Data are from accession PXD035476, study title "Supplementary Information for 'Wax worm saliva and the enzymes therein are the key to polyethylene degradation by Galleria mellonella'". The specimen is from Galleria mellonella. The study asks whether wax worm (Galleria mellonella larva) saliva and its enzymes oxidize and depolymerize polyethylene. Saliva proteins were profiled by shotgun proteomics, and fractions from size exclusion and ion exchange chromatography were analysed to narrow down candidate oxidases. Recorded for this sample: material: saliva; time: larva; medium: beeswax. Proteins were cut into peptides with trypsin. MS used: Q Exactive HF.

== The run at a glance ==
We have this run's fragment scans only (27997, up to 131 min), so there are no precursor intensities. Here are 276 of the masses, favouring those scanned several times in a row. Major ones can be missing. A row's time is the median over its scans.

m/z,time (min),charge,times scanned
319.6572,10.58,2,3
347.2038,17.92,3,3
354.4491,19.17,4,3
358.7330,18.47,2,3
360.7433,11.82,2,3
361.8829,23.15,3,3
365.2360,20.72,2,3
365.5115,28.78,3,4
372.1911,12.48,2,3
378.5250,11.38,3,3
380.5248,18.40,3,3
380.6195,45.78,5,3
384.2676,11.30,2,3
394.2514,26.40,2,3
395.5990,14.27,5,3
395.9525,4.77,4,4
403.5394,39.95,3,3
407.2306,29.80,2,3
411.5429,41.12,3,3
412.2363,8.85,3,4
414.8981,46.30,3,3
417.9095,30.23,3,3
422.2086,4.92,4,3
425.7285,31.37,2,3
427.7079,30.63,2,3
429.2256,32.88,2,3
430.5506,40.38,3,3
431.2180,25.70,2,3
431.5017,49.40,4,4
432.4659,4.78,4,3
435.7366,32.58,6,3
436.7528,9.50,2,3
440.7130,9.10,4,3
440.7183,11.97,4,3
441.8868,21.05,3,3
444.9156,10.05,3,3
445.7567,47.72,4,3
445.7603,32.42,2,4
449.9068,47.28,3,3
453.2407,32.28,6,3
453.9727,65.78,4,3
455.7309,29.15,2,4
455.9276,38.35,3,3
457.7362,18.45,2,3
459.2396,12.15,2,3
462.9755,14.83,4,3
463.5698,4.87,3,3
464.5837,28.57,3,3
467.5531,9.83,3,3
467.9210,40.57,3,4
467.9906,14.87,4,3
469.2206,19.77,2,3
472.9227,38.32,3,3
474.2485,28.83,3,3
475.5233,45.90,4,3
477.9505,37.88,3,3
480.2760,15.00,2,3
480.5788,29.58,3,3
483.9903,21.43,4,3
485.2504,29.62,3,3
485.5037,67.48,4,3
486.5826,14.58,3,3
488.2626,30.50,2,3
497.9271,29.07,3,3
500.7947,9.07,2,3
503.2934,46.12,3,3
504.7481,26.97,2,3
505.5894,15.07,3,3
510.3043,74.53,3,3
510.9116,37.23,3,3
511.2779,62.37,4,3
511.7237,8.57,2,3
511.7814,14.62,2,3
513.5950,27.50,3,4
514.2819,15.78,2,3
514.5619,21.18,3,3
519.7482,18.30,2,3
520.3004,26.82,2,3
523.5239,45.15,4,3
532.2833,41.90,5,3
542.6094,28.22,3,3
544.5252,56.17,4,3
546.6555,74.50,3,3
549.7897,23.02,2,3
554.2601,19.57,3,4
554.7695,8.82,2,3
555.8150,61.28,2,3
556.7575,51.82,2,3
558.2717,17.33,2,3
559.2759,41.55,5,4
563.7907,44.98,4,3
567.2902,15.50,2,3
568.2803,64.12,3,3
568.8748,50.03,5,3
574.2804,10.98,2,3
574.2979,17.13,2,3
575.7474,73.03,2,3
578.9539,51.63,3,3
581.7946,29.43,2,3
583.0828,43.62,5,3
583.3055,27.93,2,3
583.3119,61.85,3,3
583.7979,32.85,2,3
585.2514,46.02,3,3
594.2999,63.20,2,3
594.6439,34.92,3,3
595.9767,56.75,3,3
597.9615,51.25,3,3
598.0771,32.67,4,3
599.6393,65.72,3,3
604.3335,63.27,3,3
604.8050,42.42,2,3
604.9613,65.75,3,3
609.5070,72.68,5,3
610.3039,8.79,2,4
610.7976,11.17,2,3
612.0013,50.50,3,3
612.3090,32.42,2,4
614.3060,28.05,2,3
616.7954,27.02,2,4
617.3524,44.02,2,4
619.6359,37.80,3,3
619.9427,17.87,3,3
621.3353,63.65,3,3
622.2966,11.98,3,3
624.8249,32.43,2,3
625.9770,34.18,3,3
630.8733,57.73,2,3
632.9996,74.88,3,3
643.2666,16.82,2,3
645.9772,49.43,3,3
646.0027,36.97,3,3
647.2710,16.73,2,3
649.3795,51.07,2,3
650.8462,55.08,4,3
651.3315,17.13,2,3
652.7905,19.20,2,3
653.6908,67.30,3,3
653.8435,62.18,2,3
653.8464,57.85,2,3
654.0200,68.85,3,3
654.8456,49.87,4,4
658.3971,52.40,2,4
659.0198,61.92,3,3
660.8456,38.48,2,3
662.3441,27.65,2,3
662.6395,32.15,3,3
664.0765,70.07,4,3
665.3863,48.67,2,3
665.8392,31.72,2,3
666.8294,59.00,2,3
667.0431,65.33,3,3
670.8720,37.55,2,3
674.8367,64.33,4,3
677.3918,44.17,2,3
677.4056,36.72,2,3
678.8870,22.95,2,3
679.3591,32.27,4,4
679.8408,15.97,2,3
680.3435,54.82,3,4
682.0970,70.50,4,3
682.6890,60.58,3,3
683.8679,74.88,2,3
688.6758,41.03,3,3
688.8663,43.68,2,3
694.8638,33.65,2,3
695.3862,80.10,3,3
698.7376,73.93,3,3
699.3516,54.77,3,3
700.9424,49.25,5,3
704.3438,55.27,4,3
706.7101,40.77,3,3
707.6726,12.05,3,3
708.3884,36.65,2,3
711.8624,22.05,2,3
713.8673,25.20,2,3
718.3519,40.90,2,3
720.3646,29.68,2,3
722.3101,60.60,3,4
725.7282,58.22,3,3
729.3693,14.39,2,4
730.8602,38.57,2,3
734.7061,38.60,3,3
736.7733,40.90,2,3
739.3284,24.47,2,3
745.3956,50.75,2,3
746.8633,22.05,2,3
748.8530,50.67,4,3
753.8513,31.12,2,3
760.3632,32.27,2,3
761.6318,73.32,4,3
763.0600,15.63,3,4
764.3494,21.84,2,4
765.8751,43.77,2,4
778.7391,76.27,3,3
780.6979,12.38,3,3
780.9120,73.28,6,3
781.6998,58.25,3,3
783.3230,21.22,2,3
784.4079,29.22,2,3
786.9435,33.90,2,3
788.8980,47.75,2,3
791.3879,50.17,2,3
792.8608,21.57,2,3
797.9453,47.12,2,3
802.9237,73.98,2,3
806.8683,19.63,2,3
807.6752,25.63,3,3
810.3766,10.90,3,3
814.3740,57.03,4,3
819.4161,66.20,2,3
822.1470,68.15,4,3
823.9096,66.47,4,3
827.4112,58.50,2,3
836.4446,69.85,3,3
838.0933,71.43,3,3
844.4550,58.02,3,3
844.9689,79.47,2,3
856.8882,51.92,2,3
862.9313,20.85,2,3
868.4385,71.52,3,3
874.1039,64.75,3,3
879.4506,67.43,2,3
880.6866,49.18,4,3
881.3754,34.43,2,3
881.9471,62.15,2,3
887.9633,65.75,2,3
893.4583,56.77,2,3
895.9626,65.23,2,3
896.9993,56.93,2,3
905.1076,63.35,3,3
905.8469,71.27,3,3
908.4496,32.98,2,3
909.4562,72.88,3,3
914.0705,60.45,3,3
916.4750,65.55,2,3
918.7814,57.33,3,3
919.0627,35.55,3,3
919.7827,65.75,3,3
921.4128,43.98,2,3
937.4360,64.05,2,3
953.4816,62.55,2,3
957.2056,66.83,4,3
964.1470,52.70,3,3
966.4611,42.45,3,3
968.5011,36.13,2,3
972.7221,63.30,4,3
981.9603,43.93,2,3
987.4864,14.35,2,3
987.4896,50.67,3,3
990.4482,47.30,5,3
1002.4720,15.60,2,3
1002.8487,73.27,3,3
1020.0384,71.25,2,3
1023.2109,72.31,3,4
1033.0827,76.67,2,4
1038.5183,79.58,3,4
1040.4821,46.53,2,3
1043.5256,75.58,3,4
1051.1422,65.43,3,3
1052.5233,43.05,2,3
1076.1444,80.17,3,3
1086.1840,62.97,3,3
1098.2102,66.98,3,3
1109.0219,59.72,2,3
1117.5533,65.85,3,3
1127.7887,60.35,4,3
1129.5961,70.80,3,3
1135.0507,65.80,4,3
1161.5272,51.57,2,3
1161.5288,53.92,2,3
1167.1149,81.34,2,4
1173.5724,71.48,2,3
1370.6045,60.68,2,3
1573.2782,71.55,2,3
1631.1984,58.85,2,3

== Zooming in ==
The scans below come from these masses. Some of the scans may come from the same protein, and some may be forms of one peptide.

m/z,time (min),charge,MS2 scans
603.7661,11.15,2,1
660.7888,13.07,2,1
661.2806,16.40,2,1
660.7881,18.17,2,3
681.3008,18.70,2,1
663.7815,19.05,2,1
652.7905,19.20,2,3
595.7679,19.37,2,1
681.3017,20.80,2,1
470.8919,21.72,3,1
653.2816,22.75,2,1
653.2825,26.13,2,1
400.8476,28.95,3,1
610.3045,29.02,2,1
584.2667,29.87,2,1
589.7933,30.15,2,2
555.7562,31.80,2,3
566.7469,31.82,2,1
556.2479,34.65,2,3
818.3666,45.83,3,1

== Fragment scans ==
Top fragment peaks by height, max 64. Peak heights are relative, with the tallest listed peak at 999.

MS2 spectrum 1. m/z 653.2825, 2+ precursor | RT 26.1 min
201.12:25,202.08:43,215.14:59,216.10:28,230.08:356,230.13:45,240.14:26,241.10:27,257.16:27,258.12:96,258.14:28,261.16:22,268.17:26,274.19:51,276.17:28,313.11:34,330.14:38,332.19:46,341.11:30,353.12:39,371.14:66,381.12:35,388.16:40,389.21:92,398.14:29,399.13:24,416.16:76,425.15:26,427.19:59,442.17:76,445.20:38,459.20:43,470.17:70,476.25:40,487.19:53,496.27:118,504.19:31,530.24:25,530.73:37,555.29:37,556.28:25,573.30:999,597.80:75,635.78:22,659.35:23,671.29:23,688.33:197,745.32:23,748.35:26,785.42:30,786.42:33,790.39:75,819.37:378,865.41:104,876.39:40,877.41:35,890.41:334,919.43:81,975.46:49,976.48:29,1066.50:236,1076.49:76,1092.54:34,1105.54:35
Matches:
1) NN(deam)WAMDPSGGQK [75%]
2) N(deam)NWAMDPSGGQK [20%]
Protein: Basic juvenile hormone-suppressible protein 1 (LOC113509921, A0A6J1WF64)
Annotation (best match):
  202.08 a2
  230.08 b2
  230.13 WA-CO internal
  257.16 y2-H2O
  258.12 WA internal
  258.14 y2-NH3
  330.14 SGGQ internal
  332.19 y3
  388.16 a3
  389.21 y4
  399.13 b3-NH3
  416.16 b3
  427.19 PSGGQ internal
  459.20 a4
  470.17 b4-NH3
  476.25 y5
  487.19 b4
  504.19 N(deam)WAM internal
  530.24 y10-NH3++
  555.29 y6-H2O
  573.30 y6
  688.33 y7
  819.37 y8
  890.41 y9
  1076.49 y10

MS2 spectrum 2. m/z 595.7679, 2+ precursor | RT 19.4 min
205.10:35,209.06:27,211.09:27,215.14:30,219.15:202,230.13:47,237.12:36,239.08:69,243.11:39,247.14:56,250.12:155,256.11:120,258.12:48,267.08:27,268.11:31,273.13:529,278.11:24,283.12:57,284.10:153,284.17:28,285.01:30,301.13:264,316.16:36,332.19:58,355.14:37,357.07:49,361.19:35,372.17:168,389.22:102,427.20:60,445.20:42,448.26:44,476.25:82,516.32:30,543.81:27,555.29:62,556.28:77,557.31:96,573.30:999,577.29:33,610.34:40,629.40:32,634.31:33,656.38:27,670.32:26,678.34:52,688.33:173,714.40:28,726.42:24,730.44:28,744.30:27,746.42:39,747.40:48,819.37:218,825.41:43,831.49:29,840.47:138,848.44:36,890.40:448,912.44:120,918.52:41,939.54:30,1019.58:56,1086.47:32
Matches:
1) NWAMDPSGGQK [99%]
Protein: Basic juvenile hormone-suppressible protein 1 (LOC113509921, A0A6J1WF64)
Annotation:
  230.13 WA-CO internal
  243.11 GGQ internal
  258.12 WA internal
  273.13 a2
  283.12 b2-H2O
  284.10 b2-NH3
  301.13 b2
  332.19 y3
  355.14 b3-NH3
  372.17 b3
  389.22 y4
  427.20 PSGGQ internal
  476.25 y5
  555.29 y6-H2O
  556.28 y6-NH3
  573.30 y6
  670.32 y7-H2O
  688.33 y7
  819.37 y8
  890.40 y9

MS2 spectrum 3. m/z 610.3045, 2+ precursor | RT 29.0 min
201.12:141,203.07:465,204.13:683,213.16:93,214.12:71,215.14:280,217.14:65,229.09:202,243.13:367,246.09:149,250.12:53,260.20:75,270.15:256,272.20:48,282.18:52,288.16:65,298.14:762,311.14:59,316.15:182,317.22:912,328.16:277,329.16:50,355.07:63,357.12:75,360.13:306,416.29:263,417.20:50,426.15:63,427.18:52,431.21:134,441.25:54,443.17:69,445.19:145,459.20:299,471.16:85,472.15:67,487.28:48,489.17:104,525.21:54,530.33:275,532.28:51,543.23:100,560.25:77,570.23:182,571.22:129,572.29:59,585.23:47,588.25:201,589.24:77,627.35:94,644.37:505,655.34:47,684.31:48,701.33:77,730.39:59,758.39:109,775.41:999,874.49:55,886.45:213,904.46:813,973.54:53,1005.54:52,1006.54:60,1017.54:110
Matches: no reliable match

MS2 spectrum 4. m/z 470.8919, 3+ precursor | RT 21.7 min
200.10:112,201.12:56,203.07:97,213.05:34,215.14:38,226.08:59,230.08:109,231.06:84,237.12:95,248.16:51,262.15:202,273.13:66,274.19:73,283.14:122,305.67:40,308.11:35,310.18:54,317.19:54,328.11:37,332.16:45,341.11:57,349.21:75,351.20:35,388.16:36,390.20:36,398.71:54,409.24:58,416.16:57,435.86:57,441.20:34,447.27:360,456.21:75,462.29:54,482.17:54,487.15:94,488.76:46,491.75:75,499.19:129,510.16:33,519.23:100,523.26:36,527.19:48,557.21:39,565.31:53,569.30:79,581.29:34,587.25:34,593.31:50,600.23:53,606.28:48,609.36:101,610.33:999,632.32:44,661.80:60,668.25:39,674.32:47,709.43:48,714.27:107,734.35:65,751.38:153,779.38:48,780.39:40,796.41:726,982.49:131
Matches:
1) AQDNWWYK(cam)SR [90%]
Protein: Basic juvenile hormone-suppressible protein 1 (LOC113509921, A0A6J1WF64)
Annotation:
  200.10 b2
  230.08 DN internal
  262.15 y2
  305.67 y4++
  390.20 y5-NH3++
  398.71 y5++
  416.16 DNW internal
  447.27 y3
  491.75 y6++
  593.31 y4-NH3
  606.28 y8++
  610.33 y4
  661.80 y9-NH3++
  779.38 y5-NH3
  796.41 y5
  982.49 y6

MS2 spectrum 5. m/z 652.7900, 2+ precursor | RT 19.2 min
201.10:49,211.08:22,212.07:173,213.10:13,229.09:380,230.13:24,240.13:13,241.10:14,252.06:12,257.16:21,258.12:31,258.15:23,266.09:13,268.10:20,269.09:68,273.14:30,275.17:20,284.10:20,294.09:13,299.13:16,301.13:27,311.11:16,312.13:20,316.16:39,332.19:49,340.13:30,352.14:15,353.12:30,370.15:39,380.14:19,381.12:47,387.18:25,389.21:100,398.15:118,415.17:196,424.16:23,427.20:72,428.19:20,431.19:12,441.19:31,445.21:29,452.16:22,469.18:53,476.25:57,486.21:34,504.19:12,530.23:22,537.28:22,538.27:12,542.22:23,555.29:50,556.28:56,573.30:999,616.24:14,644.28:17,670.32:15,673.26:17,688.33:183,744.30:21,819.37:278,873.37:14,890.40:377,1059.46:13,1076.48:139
Relative to scan 2, the neutral mass is about 114.04 Da heavier. Shared peaks include scan 2's y3, y4, y5, y6, y7, y8 and y9. Shifted by that mass: that scan's b2 to 415.17 (b3 here), b3 to 486.21 (b4 here).
Matches:
1) NNWAMDPSGGQK [99%]
Protein: Basic juvenile hormone-suppressible protein 1 (LOC113509921, A0A6J1WF64)
Annotation:
  201.10 a2
  211.08 b2-H2O
  212.07 b2-NH3
  229.09 b2
  230.13 WA-CO internal
  257.16 y2-H2O
  258.12 WA internal
  258.15 y2-NH3
  273.14 NW-CO internal
  275.17 y2
  299.13 PSGG internal
  301.13 NW internal
  332.19 y3
  387.18 a3
  389.21 y4
  398.15 b3-NH3
  415.17 b3
  427.20 PSGGQ internal
  469.18 b4-NH3
  476.25 y5
  486.21 b4
  504.19 WAMD internal
  530.23 y10-NH3++
  555.29 y6-H2O
  556.28 y6-NH3
  573.30 y6
  644.28 precursor-NH3++
  670.32 y7-H2O
  688.33 y7
  819.37 y8
  873.37 y9-NH3
  890.40 y9
  1059.46 y10-NH3
  1076.48 y10

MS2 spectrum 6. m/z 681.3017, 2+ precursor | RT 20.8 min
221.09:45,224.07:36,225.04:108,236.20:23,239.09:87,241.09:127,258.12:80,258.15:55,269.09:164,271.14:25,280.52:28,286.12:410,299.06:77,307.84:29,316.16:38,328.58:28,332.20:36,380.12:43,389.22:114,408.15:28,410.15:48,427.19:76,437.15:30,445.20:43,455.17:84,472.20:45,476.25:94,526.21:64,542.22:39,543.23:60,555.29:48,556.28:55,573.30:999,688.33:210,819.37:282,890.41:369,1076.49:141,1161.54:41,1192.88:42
Matches:
1) (cam)-NNWAMDPSGGQK [50%]
Protein: Basic juvenile hormone-suppressible protein 1 (LOC113509921, A0A6J1WF64), if the peptide is right
Annotation:
  258.12 a2
  258.15 y2-NH3
  269.09 b2-NH3
  286.12 b2
  332.20 y3
  389.22 y4
  455.17 b3-NH3
  472.20 b3
  476.25 y5
  526.21 b4-NH3
  543.23 b4
  555.29 y6-H2O
  556.28 y6-NH3
  573.30 y6
  688.33 y7
  819.37 y8
  890.41 y9
  1076.49 y10

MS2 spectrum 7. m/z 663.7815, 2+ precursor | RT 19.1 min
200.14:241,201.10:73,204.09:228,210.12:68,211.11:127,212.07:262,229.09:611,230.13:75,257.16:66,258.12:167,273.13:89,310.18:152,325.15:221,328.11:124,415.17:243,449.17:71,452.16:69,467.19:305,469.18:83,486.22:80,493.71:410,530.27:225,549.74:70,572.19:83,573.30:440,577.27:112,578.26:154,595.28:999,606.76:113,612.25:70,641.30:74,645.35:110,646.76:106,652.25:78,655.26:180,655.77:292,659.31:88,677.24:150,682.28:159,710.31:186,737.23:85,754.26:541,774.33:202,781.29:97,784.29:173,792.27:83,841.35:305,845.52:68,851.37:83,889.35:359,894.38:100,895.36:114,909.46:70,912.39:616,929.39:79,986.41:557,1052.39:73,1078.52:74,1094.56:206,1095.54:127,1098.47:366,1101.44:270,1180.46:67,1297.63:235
Against scan 5, this peptide measures about 21.98 Da heavier. The peaks in common include that scan's b2, b3, b4 and y6. Shifted by that mass: that scan's y7 to 710.31, y8 to 841.35, y9 to 912.39, y10 to 1098.47.
Matches:
1) NNWAMDPSGGQK with a sodium ion in place of a proton (+21.982 Da) (unlocalised) [90%]
Protein: Basic juvenile hormone-suppressible protein 1 (LOC113509921, A0A6J1WF64)
Annotation:
  201.10 a2
  212.07 b2-NH3
  229.09 b2
  257.16 y2-H2O
  415.17 b3
  469.18 b4-NH3
  486.22 b4
  549.74 y10++
  573.30 y6
  606.76 y11++
  655.26 precursor-NH3++
  710.31 y7
  737.23 b6-NH3
  754.26 b6
  841.35 y8
  894.38 y9-H2O
  895.36 y9-NH3
  912.39 y9
  1052.39 b10
  1098.47 y10
  1180.46 b11

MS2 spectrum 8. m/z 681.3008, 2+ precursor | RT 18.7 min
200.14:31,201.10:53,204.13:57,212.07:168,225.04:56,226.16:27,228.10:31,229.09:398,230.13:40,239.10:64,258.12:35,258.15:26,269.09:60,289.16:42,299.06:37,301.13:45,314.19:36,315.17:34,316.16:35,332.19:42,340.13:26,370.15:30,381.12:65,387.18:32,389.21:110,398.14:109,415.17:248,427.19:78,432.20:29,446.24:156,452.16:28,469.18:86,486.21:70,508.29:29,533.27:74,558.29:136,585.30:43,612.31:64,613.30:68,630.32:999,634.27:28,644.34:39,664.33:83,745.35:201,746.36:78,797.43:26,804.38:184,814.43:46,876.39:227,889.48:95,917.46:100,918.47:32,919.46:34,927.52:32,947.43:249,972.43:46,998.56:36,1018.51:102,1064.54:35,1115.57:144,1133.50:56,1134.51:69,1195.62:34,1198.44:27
Matches: no peptide assigned

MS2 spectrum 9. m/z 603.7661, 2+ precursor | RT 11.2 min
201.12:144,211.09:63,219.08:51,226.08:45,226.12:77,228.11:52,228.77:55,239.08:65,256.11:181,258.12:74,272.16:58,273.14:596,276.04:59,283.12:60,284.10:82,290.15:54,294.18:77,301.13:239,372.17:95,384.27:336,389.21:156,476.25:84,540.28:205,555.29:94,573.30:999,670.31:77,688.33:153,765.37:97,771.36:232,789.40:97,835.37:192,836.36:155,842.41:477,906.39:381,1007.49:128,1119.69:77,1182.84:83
Against scan 2, this peptide measures about 16.00 Da heavier. Shared peaks include that scan's b2, b3, y4, y5, y6 and y7. Shifted by that mass: scan 2's y8 to 835.37, y9 to 906.39.
Matches:
1) NWAM(ox)DPSGGQK [99%]
Protein: Basic juvenile hormone-suppressible protein 1 (LOC113509921, A0A6J1WF64)
Annotation:
  219.08 AM(ox) internal
  258.12 WA internal
  273.14 a2
  283.12 b2-H2O
  284.10 b2-NH3
  301.13 b2
  372.17 b3
  389.21 y4
  476.25 y5
  555.29 y6-H2O
  573.30 y6
  670.31 y7-H2O
  688.33 y7
  771.36 y8-CH4SO
  835.37 y8
  842.41 y9-CH4SO
  906.39 y9

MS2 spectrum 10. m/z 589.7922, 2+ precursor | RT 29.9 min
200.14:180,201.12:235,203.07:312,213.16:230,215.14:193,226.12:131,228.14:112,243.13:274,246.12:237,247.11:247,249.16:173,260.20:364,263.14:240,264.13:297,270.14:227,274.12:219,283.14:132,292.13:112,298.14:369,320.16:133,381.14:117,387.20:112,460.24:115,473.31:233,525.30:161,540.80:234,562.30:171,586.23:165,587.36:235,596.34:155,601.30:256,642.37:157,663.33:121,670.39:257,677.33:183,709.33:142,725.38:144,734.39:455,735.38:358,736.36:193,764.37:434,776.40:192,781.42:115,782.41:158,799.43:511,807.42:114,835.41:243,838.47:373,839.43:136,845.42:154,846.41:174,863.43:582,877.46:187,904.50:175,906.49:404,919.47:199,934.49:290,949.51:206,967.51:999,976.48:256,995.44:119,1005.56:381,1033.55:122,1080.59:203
Matches:
1) DSLEM(ox)NNVIK [99%]
Protein: Basic juvenile hormone-suppressible protein 1 (LOC113509921, A0A6J1WF64)
Annotation:
  203.07 b2
  260.20 y2
  298.14 b3-H2O
  473.31 y4
  587.36 y5
  670.39 y6-CH4SO
  734.39 y6
  799.43 y7-CH4SO
  845.42 y7-H2O
  846.41 y7-NH3
  863.43 y7

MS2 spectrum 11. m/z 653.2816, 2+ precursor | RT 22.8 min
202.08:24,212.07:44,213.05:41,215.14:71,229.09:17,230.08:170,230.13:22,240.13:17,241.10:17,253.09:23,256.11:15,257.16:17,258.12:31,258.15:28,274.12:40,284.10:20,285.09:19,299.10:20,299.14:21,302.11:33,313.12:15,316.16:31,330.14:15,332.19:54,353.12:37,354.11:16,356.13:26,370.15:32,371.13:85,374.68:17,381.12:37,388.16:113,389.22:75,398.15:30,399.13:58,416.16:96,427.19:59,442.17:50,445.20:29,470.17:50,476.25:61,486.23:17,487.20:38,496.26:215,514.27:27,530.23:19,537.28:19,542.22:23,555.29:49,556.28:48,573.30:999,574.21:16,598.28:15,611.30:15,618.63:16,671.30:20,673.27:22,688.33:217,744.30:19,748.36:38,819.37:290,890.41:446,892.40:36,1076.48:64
Against scan 5, this peptide measures about 0.98 Da heavier. Shared peaks include scan 5's y3, y4, y5, y6, y7, y8, y9 and y10. Moved by the same mass: scan 5's b2 to 230.08, b3 to 416.16, b4 to 487.20.
Matches:
1) NN(deam)WAMDPSGGQK [70%]
2) N(deam)NWAMDPSGGQK [30%]
Protein: Basic juvenile hormone-suppressible protein 1 (LOC113509921, A0A6J1WF64)
Annotation (best match):
  202.08 a2
  212.07 b2-H2O
  213.05 b2-NH3
  230.08 b2
  230.13 WA-CO internal
  257.16 y2-H2O
  258.12 WA internal
  258.15 y2-NH3
  274.12 N(deam)W-CO internal
  299.14 PSGG internal
  302.11 N(deam)W internal
  330.14 SGGQ internal
  332.19 y3
  388.16 a3
  389.22 y4
  398.15 b3-H2O
  399.13 b3-NH3
  416.16 b3
  427.19 PSGGQ internal
  470.17 b4-NH3
  476.25 y5
  487.20 b4
  530.23 y10-NH3++
  555.29 y6-H2O
  573.30 y6
  671.30 y7-NH3
  688.33 y7
  819.37 y8
  890.41 y9
  1076.48 y10

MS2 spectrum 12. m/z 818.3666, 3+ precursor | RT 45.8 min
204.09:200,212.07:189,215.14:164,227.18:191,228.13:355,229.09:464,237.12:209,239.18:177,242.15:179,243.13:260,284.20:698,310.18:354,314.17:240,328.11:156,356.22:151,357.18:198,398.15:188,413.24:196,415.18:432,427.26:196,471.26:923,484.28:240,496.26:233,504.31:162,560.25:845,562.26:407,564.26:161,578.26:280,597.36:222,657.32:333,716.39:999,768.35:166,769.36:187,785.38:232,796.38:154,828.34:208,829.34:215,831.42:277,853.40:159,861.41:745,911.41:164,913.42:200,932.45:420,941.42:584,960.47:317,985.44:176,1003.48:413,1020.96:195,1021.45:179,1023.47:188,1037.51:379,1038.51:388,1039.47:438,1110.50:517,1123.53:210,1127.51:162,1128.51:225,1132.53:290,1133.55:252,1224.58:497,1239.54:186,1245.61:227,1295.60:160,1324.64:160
Matches:
1) NNWAMDPSGGQK(cam)AQDNWWYK [85%]
Protein: Basic juvenile hormone-suppressible protein 1 (LOC113509921, A0A6J1WF64)
Annotation:
  212.07 b2-NH3
  229.09 b2
  310.18 y2
  398.15 b3-NH3
  415.18 b3
  496.26 y3
  769.36 y12++
  796.38 y5
  829.34 b7
  861.41 y14++
  911.41 y6
  1021.45 y7-H2O
  1039.47 y7
  1110.50 y8
  1295.60 y9

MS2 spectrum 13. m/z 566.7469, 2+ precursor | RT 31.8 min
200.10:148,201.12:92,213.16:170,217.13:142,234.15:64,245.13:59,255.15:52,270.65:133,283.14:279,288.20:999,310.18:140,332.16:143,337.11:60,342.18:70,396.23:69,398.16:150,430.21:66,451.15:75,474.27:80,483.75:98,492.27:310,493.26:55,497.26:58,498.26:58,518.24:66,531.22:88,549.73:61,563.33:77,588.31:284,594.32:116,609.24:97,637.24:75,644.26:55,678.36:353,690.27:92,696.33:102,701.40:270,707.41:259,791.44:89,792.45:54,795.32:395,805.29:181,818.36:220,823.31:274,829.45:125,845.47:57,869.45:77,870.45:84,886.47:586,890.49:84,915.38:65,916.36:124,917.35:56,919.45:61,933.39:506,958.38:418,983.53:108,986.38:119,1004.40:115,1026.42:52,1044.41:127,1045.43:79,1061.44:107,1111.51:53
Matches:
1) AQDNWWYK with a sodium ion in place of a proton (+21.982 Da) (unlocalised) [90%]
Protein: Basic juvenile hormone-suppressible protein 1 (LOC113509921, A0A6J1WF64)
Annotation:
  200.10 b2
  310.18 y2
  337.11 b3
  451.15 b4
  531.22 y7++
  609.24 a5
  637.24 b5
  795.32 a6
  823.31 b6
  915.38 y6-H2O
  916.36 y6-NH3
  933.39 y6
  958.38 a7
  986.38 b7
  1044.41 y7-NH3
  1061.44 y7

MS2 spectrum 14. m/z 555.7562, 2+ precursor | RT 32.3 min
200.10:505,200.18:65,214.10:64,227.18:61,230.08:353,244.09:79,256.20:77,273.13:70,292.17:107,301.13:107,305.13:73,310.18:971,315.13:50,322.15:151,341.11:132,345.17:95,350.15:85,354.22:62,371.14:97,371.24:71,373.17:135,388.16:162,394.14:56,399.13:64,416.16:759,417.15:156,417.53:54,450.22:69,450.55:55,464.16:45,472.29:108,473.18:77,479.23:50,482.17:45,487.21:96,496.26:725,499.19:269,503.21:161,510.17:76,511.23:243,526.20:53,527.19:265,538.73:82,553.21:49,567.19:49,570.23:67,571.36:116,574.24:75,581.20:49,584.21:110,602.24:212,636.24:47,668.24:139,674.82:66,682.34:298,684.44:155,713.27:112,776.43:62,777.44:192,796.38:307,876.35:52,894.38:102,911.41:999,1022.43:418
Against scan 13, this peptide measures about 21.98 Da lighter. Recurring here: that scan's b2 and y2. Shifted by that mass: scan 13's b3 to 315.13, y6 to 911.41.
Matches:
1) AQDNWWYK [99%]
Protein: Basic juvenile hormone-suppressible protein 1 (LOC113509921, A0A6J1WF64)
Annotation:
  200.10 b2
  230.08 DN internal
  244.09 QD internal
  273.13 NW-CO internal
  292.17 y2-H2O
  301.13 NW internal
  310.18 y2
  315.13 b3
  322.15 WY-CO internal
  345.17 WW-CO internal
  350.15 WY internal
  373.17 WW internal
  416.16 DNW internal
  479.23 y3-NH3
  487.21 NWW internal
  496.26 y3
  511.23 y7-H2O++
  602.24 DNWW internal
  682.34 y4
  796.38 y5
  894.38 y6-NH3
  911.41 y6
  1022.43 y7-NH3

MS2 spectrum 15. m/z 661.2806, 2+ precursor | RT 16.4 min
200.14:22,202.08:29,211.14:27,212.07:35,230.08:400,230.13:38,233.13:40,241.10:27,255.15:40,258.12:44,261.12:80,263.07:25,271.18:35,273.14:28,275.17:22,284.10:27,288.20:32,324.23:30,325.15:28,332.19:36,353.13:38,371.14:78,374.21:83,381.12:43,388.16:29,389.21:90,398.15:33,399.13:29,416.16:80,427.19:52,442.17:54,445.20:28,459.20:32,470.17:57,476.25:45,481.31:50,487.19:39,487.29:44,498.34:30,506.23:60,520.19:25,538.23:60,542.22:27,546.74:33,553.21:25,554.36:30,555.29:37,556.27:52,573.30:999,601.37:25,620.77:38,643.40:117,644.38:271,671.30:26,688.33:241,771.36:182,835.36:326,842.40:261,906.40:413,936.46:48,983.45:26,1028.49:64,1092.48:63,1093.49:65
Compared with scan 5, the neutral mass is about 16.98 Da heavier. The peaks in common include scan 5's y2, y3, y4, y5, y6 and y7.
Matches:
1) NN(deam)WAM(ox)DPSGGQK [70%]
2) N(deam)NWAM(ox)DPSGGQK [30%]
Protein: Basic juvenile hormone-suppressible protein 1 (LOC113509921, A0A6J1WF64)
Annotation (best match):
  202.08 a2
  212.07 b2-H2O
  230.08 b2
  230.13 WA-CO internal
  258.12 WA internal
  263.07 M(ox)D internal
  275.17 y2
  332.19 y3
  388.16 a3
  389.21 y4
  398.15 b3-H2O
  399.13 b3-NH3
  416.16 b3
  427.19 PSGGQ internal
  459.20 a4
  470.17 b4-NH3
  476.25 y5
  487.19 b4
  520.19 N(deam)WAM(ox) internal
  538.23 y10-NH3++
  546.74 y10++
  555.29 y6-H2O
  556.27 y6-NH3
  573.30 y6
  671.30 y7-NH3
  688.33 y7
  771.36 y8-CH4SO
  835.36 y8
  842.40 y9-CH4SO
  906.40 y9
  1028.49 y10-CH4SO
  1092.48 y10
  1093.49 y10 isotope

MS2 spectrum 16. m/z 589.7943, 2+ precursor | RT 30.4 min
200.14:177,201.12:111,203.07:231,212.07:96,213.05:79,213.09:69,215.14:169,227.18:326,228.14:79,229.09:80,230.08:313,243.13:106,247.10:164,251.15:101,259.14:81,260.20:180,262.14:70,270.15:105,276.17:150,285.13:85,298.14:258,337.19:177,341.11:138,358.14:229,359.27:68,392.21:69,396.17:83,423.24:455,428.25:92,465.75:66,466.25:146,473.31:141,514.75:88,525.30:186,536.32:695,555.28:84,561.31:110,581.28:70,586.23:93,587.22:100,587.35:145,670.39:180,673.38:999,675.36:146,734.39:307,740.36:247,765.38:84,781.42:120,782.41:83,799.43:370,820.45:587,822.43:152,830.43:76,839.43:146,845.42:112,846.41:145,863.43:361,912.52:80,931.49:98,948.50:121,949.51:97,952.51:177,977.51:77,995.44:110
The same precursor as scan 10. Shared peaks include that scan's b2, y2, y4, y5, y6 and y7.
Matches:
1) DSLEM(ox)NNVIK [98%]
Protein: Basic juvenile hormone-suppressible protein 1 (LOC113509921, A0A6J1WF64)
Annotation:
  203.07 b2
  260.20 y2
  298.14 b3-H2O
  359.27 y3
  473.31 y4
  581.28 precursor-NH3++
  587.35 y5
  670.39 y6-CH4SO
  734.39 y6
  799.43 y7-CH4SO
  845.42 y7-H2O
  863.43 y7
  912.52 y8-CH4SO
Probably mixed in: DNQFHLFTR [z=2] - b2 230.08, y2 276.17, b3 358.14, y3 423.24, y4 536.32, y5 673.38, y6 820.45

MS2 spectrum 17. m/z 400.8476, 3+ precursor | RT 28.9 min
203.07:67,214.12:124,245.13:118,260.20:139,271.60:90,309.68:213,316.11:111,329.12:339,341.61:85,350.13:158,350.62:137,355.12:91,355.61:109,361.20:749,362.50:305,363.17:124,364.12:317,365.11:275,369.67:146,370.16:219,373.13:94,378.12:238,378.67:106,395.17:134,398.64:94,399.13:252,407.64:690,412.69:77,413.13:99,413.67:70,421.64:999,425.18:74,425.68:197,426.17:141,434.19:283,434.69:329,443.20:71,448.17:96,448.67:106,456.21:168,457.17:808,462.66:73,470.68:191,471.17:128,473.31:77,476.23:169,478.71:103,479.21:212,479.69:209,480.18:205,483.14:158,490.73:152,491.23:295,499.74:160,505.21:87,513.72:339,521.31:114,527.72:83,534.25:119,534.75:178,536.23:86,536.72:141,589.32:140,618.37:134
Compared with scan 16, this peptide measures about 21.95 Da heavier. Recurring here: scan 16's b2, y2 and y4.
Matches:
1) DSLEMNNVIK with a calcium ion in place of two protons (+37.947 Da) (unlocalised) [90%]
Protein: Basic juvenile hormone-suppressible protein 1 (LOC113509921, A0A6J1WF64)
Annotation:
  203.07 b2
  260.20 y2
  362.50 y9+++
  395.17 precursor-NH3+++
  434.19 y7-H2O++
  443.20 y7++
  473.31 y4
  483.14 b4
  490.73 y8-H2O++
  491.23 y8-NH3++
  499.74 y8++
  534.25 y9-H2O++

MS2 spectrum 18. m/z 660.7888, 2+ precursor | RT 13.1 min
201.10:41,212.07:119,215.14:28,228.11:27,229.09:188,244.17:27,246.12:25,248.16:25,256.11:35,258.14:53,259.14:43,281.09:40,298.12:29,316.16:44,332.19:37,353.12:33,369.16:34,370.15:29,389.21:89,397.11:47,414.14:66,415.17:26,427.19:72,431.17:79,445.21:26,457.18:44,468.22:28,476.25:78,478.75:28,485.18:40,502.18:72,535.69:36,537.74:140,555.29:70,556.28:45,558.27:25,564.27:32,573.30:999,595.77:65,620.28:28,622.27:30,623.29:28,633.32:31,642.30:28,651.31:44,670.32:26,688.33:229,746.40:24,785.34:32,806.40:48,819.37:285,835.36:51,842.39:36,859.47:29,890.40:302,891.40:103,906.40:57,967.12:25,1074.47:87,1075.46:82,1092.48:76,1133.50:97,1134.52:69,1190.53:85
Relative to scan 5, this peptide measures about 16.00 Da heavier. The peaks in common include scan 5's b2, y3, y4, y5, y6, y7, y8 and y9. Moved by the same mass: that scan's b3 to 431.17, y10 to 1092.48.
Matches:
1) NNW(ox)AMDPSGGQK [98%]
Protein: Basic juvenile hormone-suppressible protein 1 (LOC113509921, A0A6J1WF64)
Annotation:
  201.10 a2
  212.07 b2-NH3
  229.09 b2
  258.14 y2-NH3
  332.19 y3
  389.21 y4
  414.14 b3-NH3
  427.19 PSGGQ internal
  431.17 b3
  476.25 y5
  485.18 b4-NH3
  537.74 y10-H2O++
  555.29 y6-H2O
  556.28 y6-NH3
  573.30 y6
  670.32 y7-H2O
  688.33 y7
  819.37 y8
  890.40 y9
  1074.47 y10-H2O
  1075.46 y10-NH3
  1092.48 y10

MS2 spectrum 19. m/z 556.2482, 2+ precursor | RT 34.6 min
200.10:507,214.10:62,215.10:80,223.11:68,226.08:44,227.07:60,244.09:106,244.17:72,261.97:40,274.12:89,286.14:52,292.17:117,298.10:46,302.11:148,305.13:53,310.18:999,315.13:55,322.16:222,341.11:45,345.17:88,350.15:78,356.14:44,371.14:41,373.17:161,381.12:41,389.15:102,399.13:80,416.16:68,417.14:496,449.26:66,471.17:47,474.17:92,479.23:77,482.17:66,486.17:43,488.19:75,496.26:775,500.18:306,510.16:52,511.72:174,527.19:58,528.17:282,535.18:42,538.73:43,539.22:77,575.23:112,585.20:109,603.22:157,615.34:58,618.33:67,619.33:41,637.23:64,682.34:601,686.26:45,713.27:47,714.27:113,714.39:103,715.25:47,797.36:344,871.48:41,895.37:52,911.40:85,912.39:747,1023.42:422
Compared with scan 14, this peptide measures about 0.98 Da heavier. Shared peaks include that scan's b2, b3, y2, y3 and y4. Moved by the same mass: scan 14's y5 to 797.36, y6 to 912.39.
Matches:
1) AQDN(deam)WWYK [99%]
Protein: Basic juvenile hormone-suppressible protein 1 (LOC113509921, A0A6J1WF64)
Annotation:
  200.10 b2
  244.09 QD internal
  274.12 N(deam)W-CO internal
  292.17 y2-H2O
  298.10 b3-NH3
  302.11 N(deam)W internal
  310.18 y2
  315.13 b3
  322.16 WY-CO internal
  345.17 WW-CO internal
  350.15 WY internal
  373.17 WW internal
  417.14 DN(deam)W internal
  479.23 y3-NH3
  488.19 N(deam)WW internal
  496.26 y3
  511.72 y7-H2O++
  603.22 DN(deam)WW internal
  682.34 y4
  797.36 y5
  912.39 y6
  1023.42 y7-NH3

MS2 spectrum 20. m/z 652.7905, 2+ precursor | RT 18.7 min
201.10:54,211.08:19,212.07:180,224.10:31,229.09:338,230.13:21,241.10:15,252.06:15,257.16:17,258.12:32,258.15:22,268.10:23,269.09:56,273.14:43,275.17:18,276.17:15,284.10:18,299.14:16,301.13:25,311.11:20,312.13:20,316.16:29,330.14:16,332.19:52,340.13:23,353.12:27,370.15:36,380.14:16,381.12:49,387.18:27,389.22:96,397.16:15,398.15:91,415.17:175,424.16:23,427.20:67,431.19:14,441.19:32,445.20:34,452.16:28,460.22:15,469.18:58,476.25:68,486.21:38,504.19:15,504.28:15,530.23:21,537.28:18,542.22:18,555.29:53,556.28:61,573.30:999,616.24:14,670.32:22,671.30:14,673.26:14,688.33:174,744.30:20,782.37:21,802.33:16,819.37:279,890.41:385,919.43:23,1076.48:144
The same precursor as scan 5. Shared peaks include that scan's y3, y4, y5, y6, y7, y8, y9 and y10.
Matches:
1) NNWAMDPSGGQK [99%]
Protein: Basic juvenile hormone-suppressible protein 1 (LOC113509921, A0A6J1WF64)
Annotation:
  201.10 a2
  211.08 b2-H2O
  212.07 b2-NH3
  229.09 b2
  230.13 WA-CO internal
  257.16 y2-H2O
  258.12 WA internal
  258.15 y2-NH3
  273.14 NW-CO internal
  275.17 y2
  299.14 PSGG internal
  301.13 NW internal
  330.14 SGGQ internal
  332.19 y3
  387.18 a3
  389.22 y4
  397.16 b3-H2O
  398.15 b3-NH3
  415.17 b3
  427.20 PSGGQ internal
  469.18 b4-NH3
  476.25 y5
  486.21 b4
  504.19 WAMD internal
  530.23 y10-NH3++
  555.29 y6-H2O
  556.28 y6-NH3
  573.30 y6
  670.32 y7-H2O
  671.30 y7-NH3
  688.33 y7
  802.33 y8-NH3
  819.37 y8
  890.41 y9
  1076.48 y10

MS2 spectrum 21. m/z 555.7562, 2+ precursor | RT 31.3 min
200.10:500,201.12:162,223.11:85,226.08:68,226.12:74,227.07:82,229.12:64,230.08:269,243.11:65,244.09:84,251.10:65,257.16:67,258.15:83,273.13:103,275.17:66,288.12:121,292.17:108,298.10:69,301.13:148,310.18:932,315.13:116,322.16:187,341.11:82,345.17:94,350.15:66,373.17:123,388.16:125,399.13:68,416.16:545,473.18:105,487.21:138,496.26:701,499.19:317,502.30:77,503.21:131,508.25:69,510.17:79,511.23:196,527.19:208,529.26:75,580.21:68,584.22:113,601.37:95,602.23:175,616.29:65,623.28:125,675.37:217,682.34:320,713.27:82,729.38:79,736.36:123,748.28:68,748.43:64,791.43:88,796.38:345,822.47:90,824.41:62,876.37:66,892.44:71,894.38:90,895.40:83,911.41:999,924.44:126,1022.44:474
Same precursor as scan 14. The peaks in common include that scan's b2, b3, y2, y3, y4, y5 and y6.
Matches:
1) AQDNWWYK [99%]
Protein: Basic juvenile hormone-suppressible protein 1 (LOC113509921, A0A6J1WF64)
Annotation:
  200.10 b2
  230.08 DN internal
  244.09 QD internal
  273.13 NW-CO internal
  292.17 y2-H2O
  298.10 b3-NH3
  301.13 NW internal
  310.18 y2
  315.13 b3
  322.16 WY-CO internal
  345.17 WW-CO internal
  350.15 WY internal
  373.17 WW internal
  416.16 DNW internal
  487.21 NWW internal
  496.26 y3
  511.23 y7-H2O++
  602.23 DNWW internal
  682.34 y4
  796.38 y5
  894.38 y6-NH3
  911.41 y6
  1022.44 y7-NH3

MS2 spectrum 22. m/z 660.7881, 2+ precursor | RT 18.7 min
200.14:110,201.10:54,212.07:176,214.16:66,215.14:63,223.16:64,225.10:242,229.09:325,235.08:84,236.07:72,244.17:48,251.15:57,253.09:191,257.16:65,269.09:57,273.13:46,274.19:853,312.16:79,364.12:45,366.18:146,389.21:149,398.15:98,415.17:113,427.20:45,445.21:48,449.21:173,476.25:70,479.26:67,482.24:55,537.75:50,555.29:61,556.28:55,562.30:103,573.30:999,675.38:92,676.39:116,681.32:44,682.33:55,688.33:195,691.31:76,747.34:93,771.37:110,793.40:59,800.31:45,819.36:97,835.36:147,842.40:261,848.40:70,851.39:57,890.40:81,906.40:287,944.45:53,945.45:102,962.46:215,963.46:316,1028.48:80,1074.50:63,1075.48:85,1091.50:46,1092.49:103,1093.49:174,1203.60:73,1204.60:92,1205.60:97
The same precursor as scan 18, but 6 min later. A modification may sit on another residue here, which would move the fragments between the two sites. Recurring here: that scan's b2, y4, y5, y6 and y7.
Matches:
1) NNWAM(ox)DPSGGQK [99%]
Protein: Basic juvenile hormone-suppressible protein 1 (LOC113509921, A0A6J1WF64)
Annotation:
  201.10 a2
  212.07 b2-NH3
  229.09 b2
  257.16 y2-H2O
  389.21 y4
  398.15 b3-NH3
  415.17 b3
  427.20 PSGGQ internal
  476.25 y5
  555.29 y6-H2O
  556.28 y6-NH3
  573.30 y6
  688.33 y7
  771.37 y8-CH4SO
  835.36 y8
  842.40 y9-CH4SO
  906.40 y9
  1028.48 y10-CH4SO

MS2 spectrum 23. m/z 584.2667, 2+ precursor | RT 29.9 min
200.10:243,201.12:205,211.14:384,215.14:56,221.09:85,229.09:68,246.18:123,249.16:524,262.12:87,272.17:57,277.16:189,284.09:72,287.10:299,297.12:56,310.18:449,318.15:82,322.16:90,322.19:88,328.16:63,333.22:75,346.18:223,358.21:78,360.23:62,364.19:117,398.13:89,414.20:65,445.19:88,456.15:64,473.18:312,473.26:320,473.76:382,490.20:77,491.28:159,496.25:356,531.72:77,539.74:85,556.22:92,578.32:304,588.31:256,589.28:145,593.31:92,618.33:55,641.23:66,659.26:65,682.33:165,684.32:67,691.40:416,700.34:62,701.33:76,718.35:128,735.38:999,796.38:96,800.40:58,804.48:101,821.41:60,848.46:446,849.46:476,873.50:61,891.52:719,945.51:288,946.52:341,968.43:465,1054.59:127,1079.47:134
Against scan 14, this peptide measures about 57.02 Da heavier. Recurring here: scan 14's b2, y2, y3, y4 and y5. Moved by the same mass: scan 14's y6 to 968.43.
Matches:
1) AQD(cam)NWWYK [90%]
Protein: Basic juvenile hormone-suppressible protein 1 (LOC113509921, A0A6J1WF64)
Annotation:
  200.10 b2
  310.18 y2
  496.25 y3
  539.74 y7-H2O++
  682.33 y4
  796.38 y5
  968.43 y6
  1079.47 y7-NH3

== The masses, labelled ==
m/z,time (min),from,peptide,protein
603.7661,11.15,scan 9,NWAM(ox)DPSGGQK,Basic juvenile hormone-suppressible protein 1 (A0A6J1WF64)
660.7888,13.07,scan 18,NNW(ox)AMDPSGGQK,Basic juvenile hormone-suppressible protein 1 (A0A6J1WF64)
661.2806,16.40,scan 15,NN(deam)WAM(ox)DPSGGQK (site uncertain),Basic juvenile hormone-suppressible protein 1 (A0A6J1WF64)
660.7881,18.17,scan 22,NNWAM(ox)DPSGGQK,Basic juvenile hormone-suppressible protein 1 (A0A6J1WF64)
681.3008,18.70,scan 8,unassigned,-
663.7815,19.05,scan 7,NNWAMDPSGGQK + a sodium ion in place of a proton (+21.982 Da) (site open),Basic juvenile hormone-suppressible protein 1 (A0A6J1WF64)
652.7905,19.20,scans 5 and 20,NNWAMDPSGGQK,Basic juvenile hormone-suppressible protein 1 (A0A6J1WF64)
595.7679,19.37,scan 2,NWAMDPSGGQK,Basic juvenile hormone-suppressible protein 1 (A0A6J1WF64)
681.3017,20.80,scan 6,(cam)-NNWAMDPSGGQK (only a guess),"Basic juvenile hormone-suppressible protein 1 (A0A6J1WF64), if the peptide is right"
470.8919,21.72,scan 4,AQDNWWYK(cam)SR,Basic juvenile hormone-suppressible protein 1 (A0A6J1WF64)
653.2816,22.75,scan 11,NN(deam)WAMDPSGGQK (site uncertain),Basic juvenile hormone-suppressible protein 1 (A0A6J1WF64)
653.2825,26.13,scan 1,NN(deam)WAMDPSGGQK (site uncertain),Basic juvenile hormone-suppressible protein 1 (A0A6J1WF64)
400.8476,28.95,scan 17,DSLEMNNVIK with a calcium ion in place of two protons (+37.947 Da) (unlocalised),Basic juvenile hormone-suppressible protein 1 (A0A6J1WF64)
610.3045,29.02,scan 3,unassigned,-
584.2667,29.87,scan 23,AQD(cam)NWWYK,Basic juvenile hormone-suppressible protein 1 (A0A6J1WF64)
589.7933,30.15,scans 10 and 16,DSLEM(ox)NNVIK,Basic juvenile hormone-suppressible protein 1 (A0A6J1WF64)
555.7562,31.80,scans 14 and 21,AQDNWWYK,Basic juvenile hormone-suppressible protein 1 (A0A6J1WF64)
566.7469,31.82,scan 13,AQDNWWYK with a sodium ion in place of a proton (+21.982 Da); the site is not settled,Basic juvenile hormone-suppressible protein 1 (A0A6J1WF64)
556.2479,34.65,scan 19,AQDN(deam)WWYK,Basic juvenile hormone-suppressible protein 1 (A0A6J1WF64)
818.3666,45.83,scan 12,NNWAMDPSGGQK(cam)AQDNWWYK,Basic juvenile hormone-suppressible protein 1 (A0A6J1WF64)

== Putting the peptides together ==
- Scans 1, 2, 4, 5, 7, 9, 10, 11, 12, 13, 14, 15, 16, 17, 18, 19, 20, 21, 22 and 23: 6 peptides of Basic juvenile hormone-suppressible protein 1 (LOC113509921, A0A6J1WF64). These scans cover residues 578-587 and 594-615 of its 752 residues. Scan 6 may belong here too.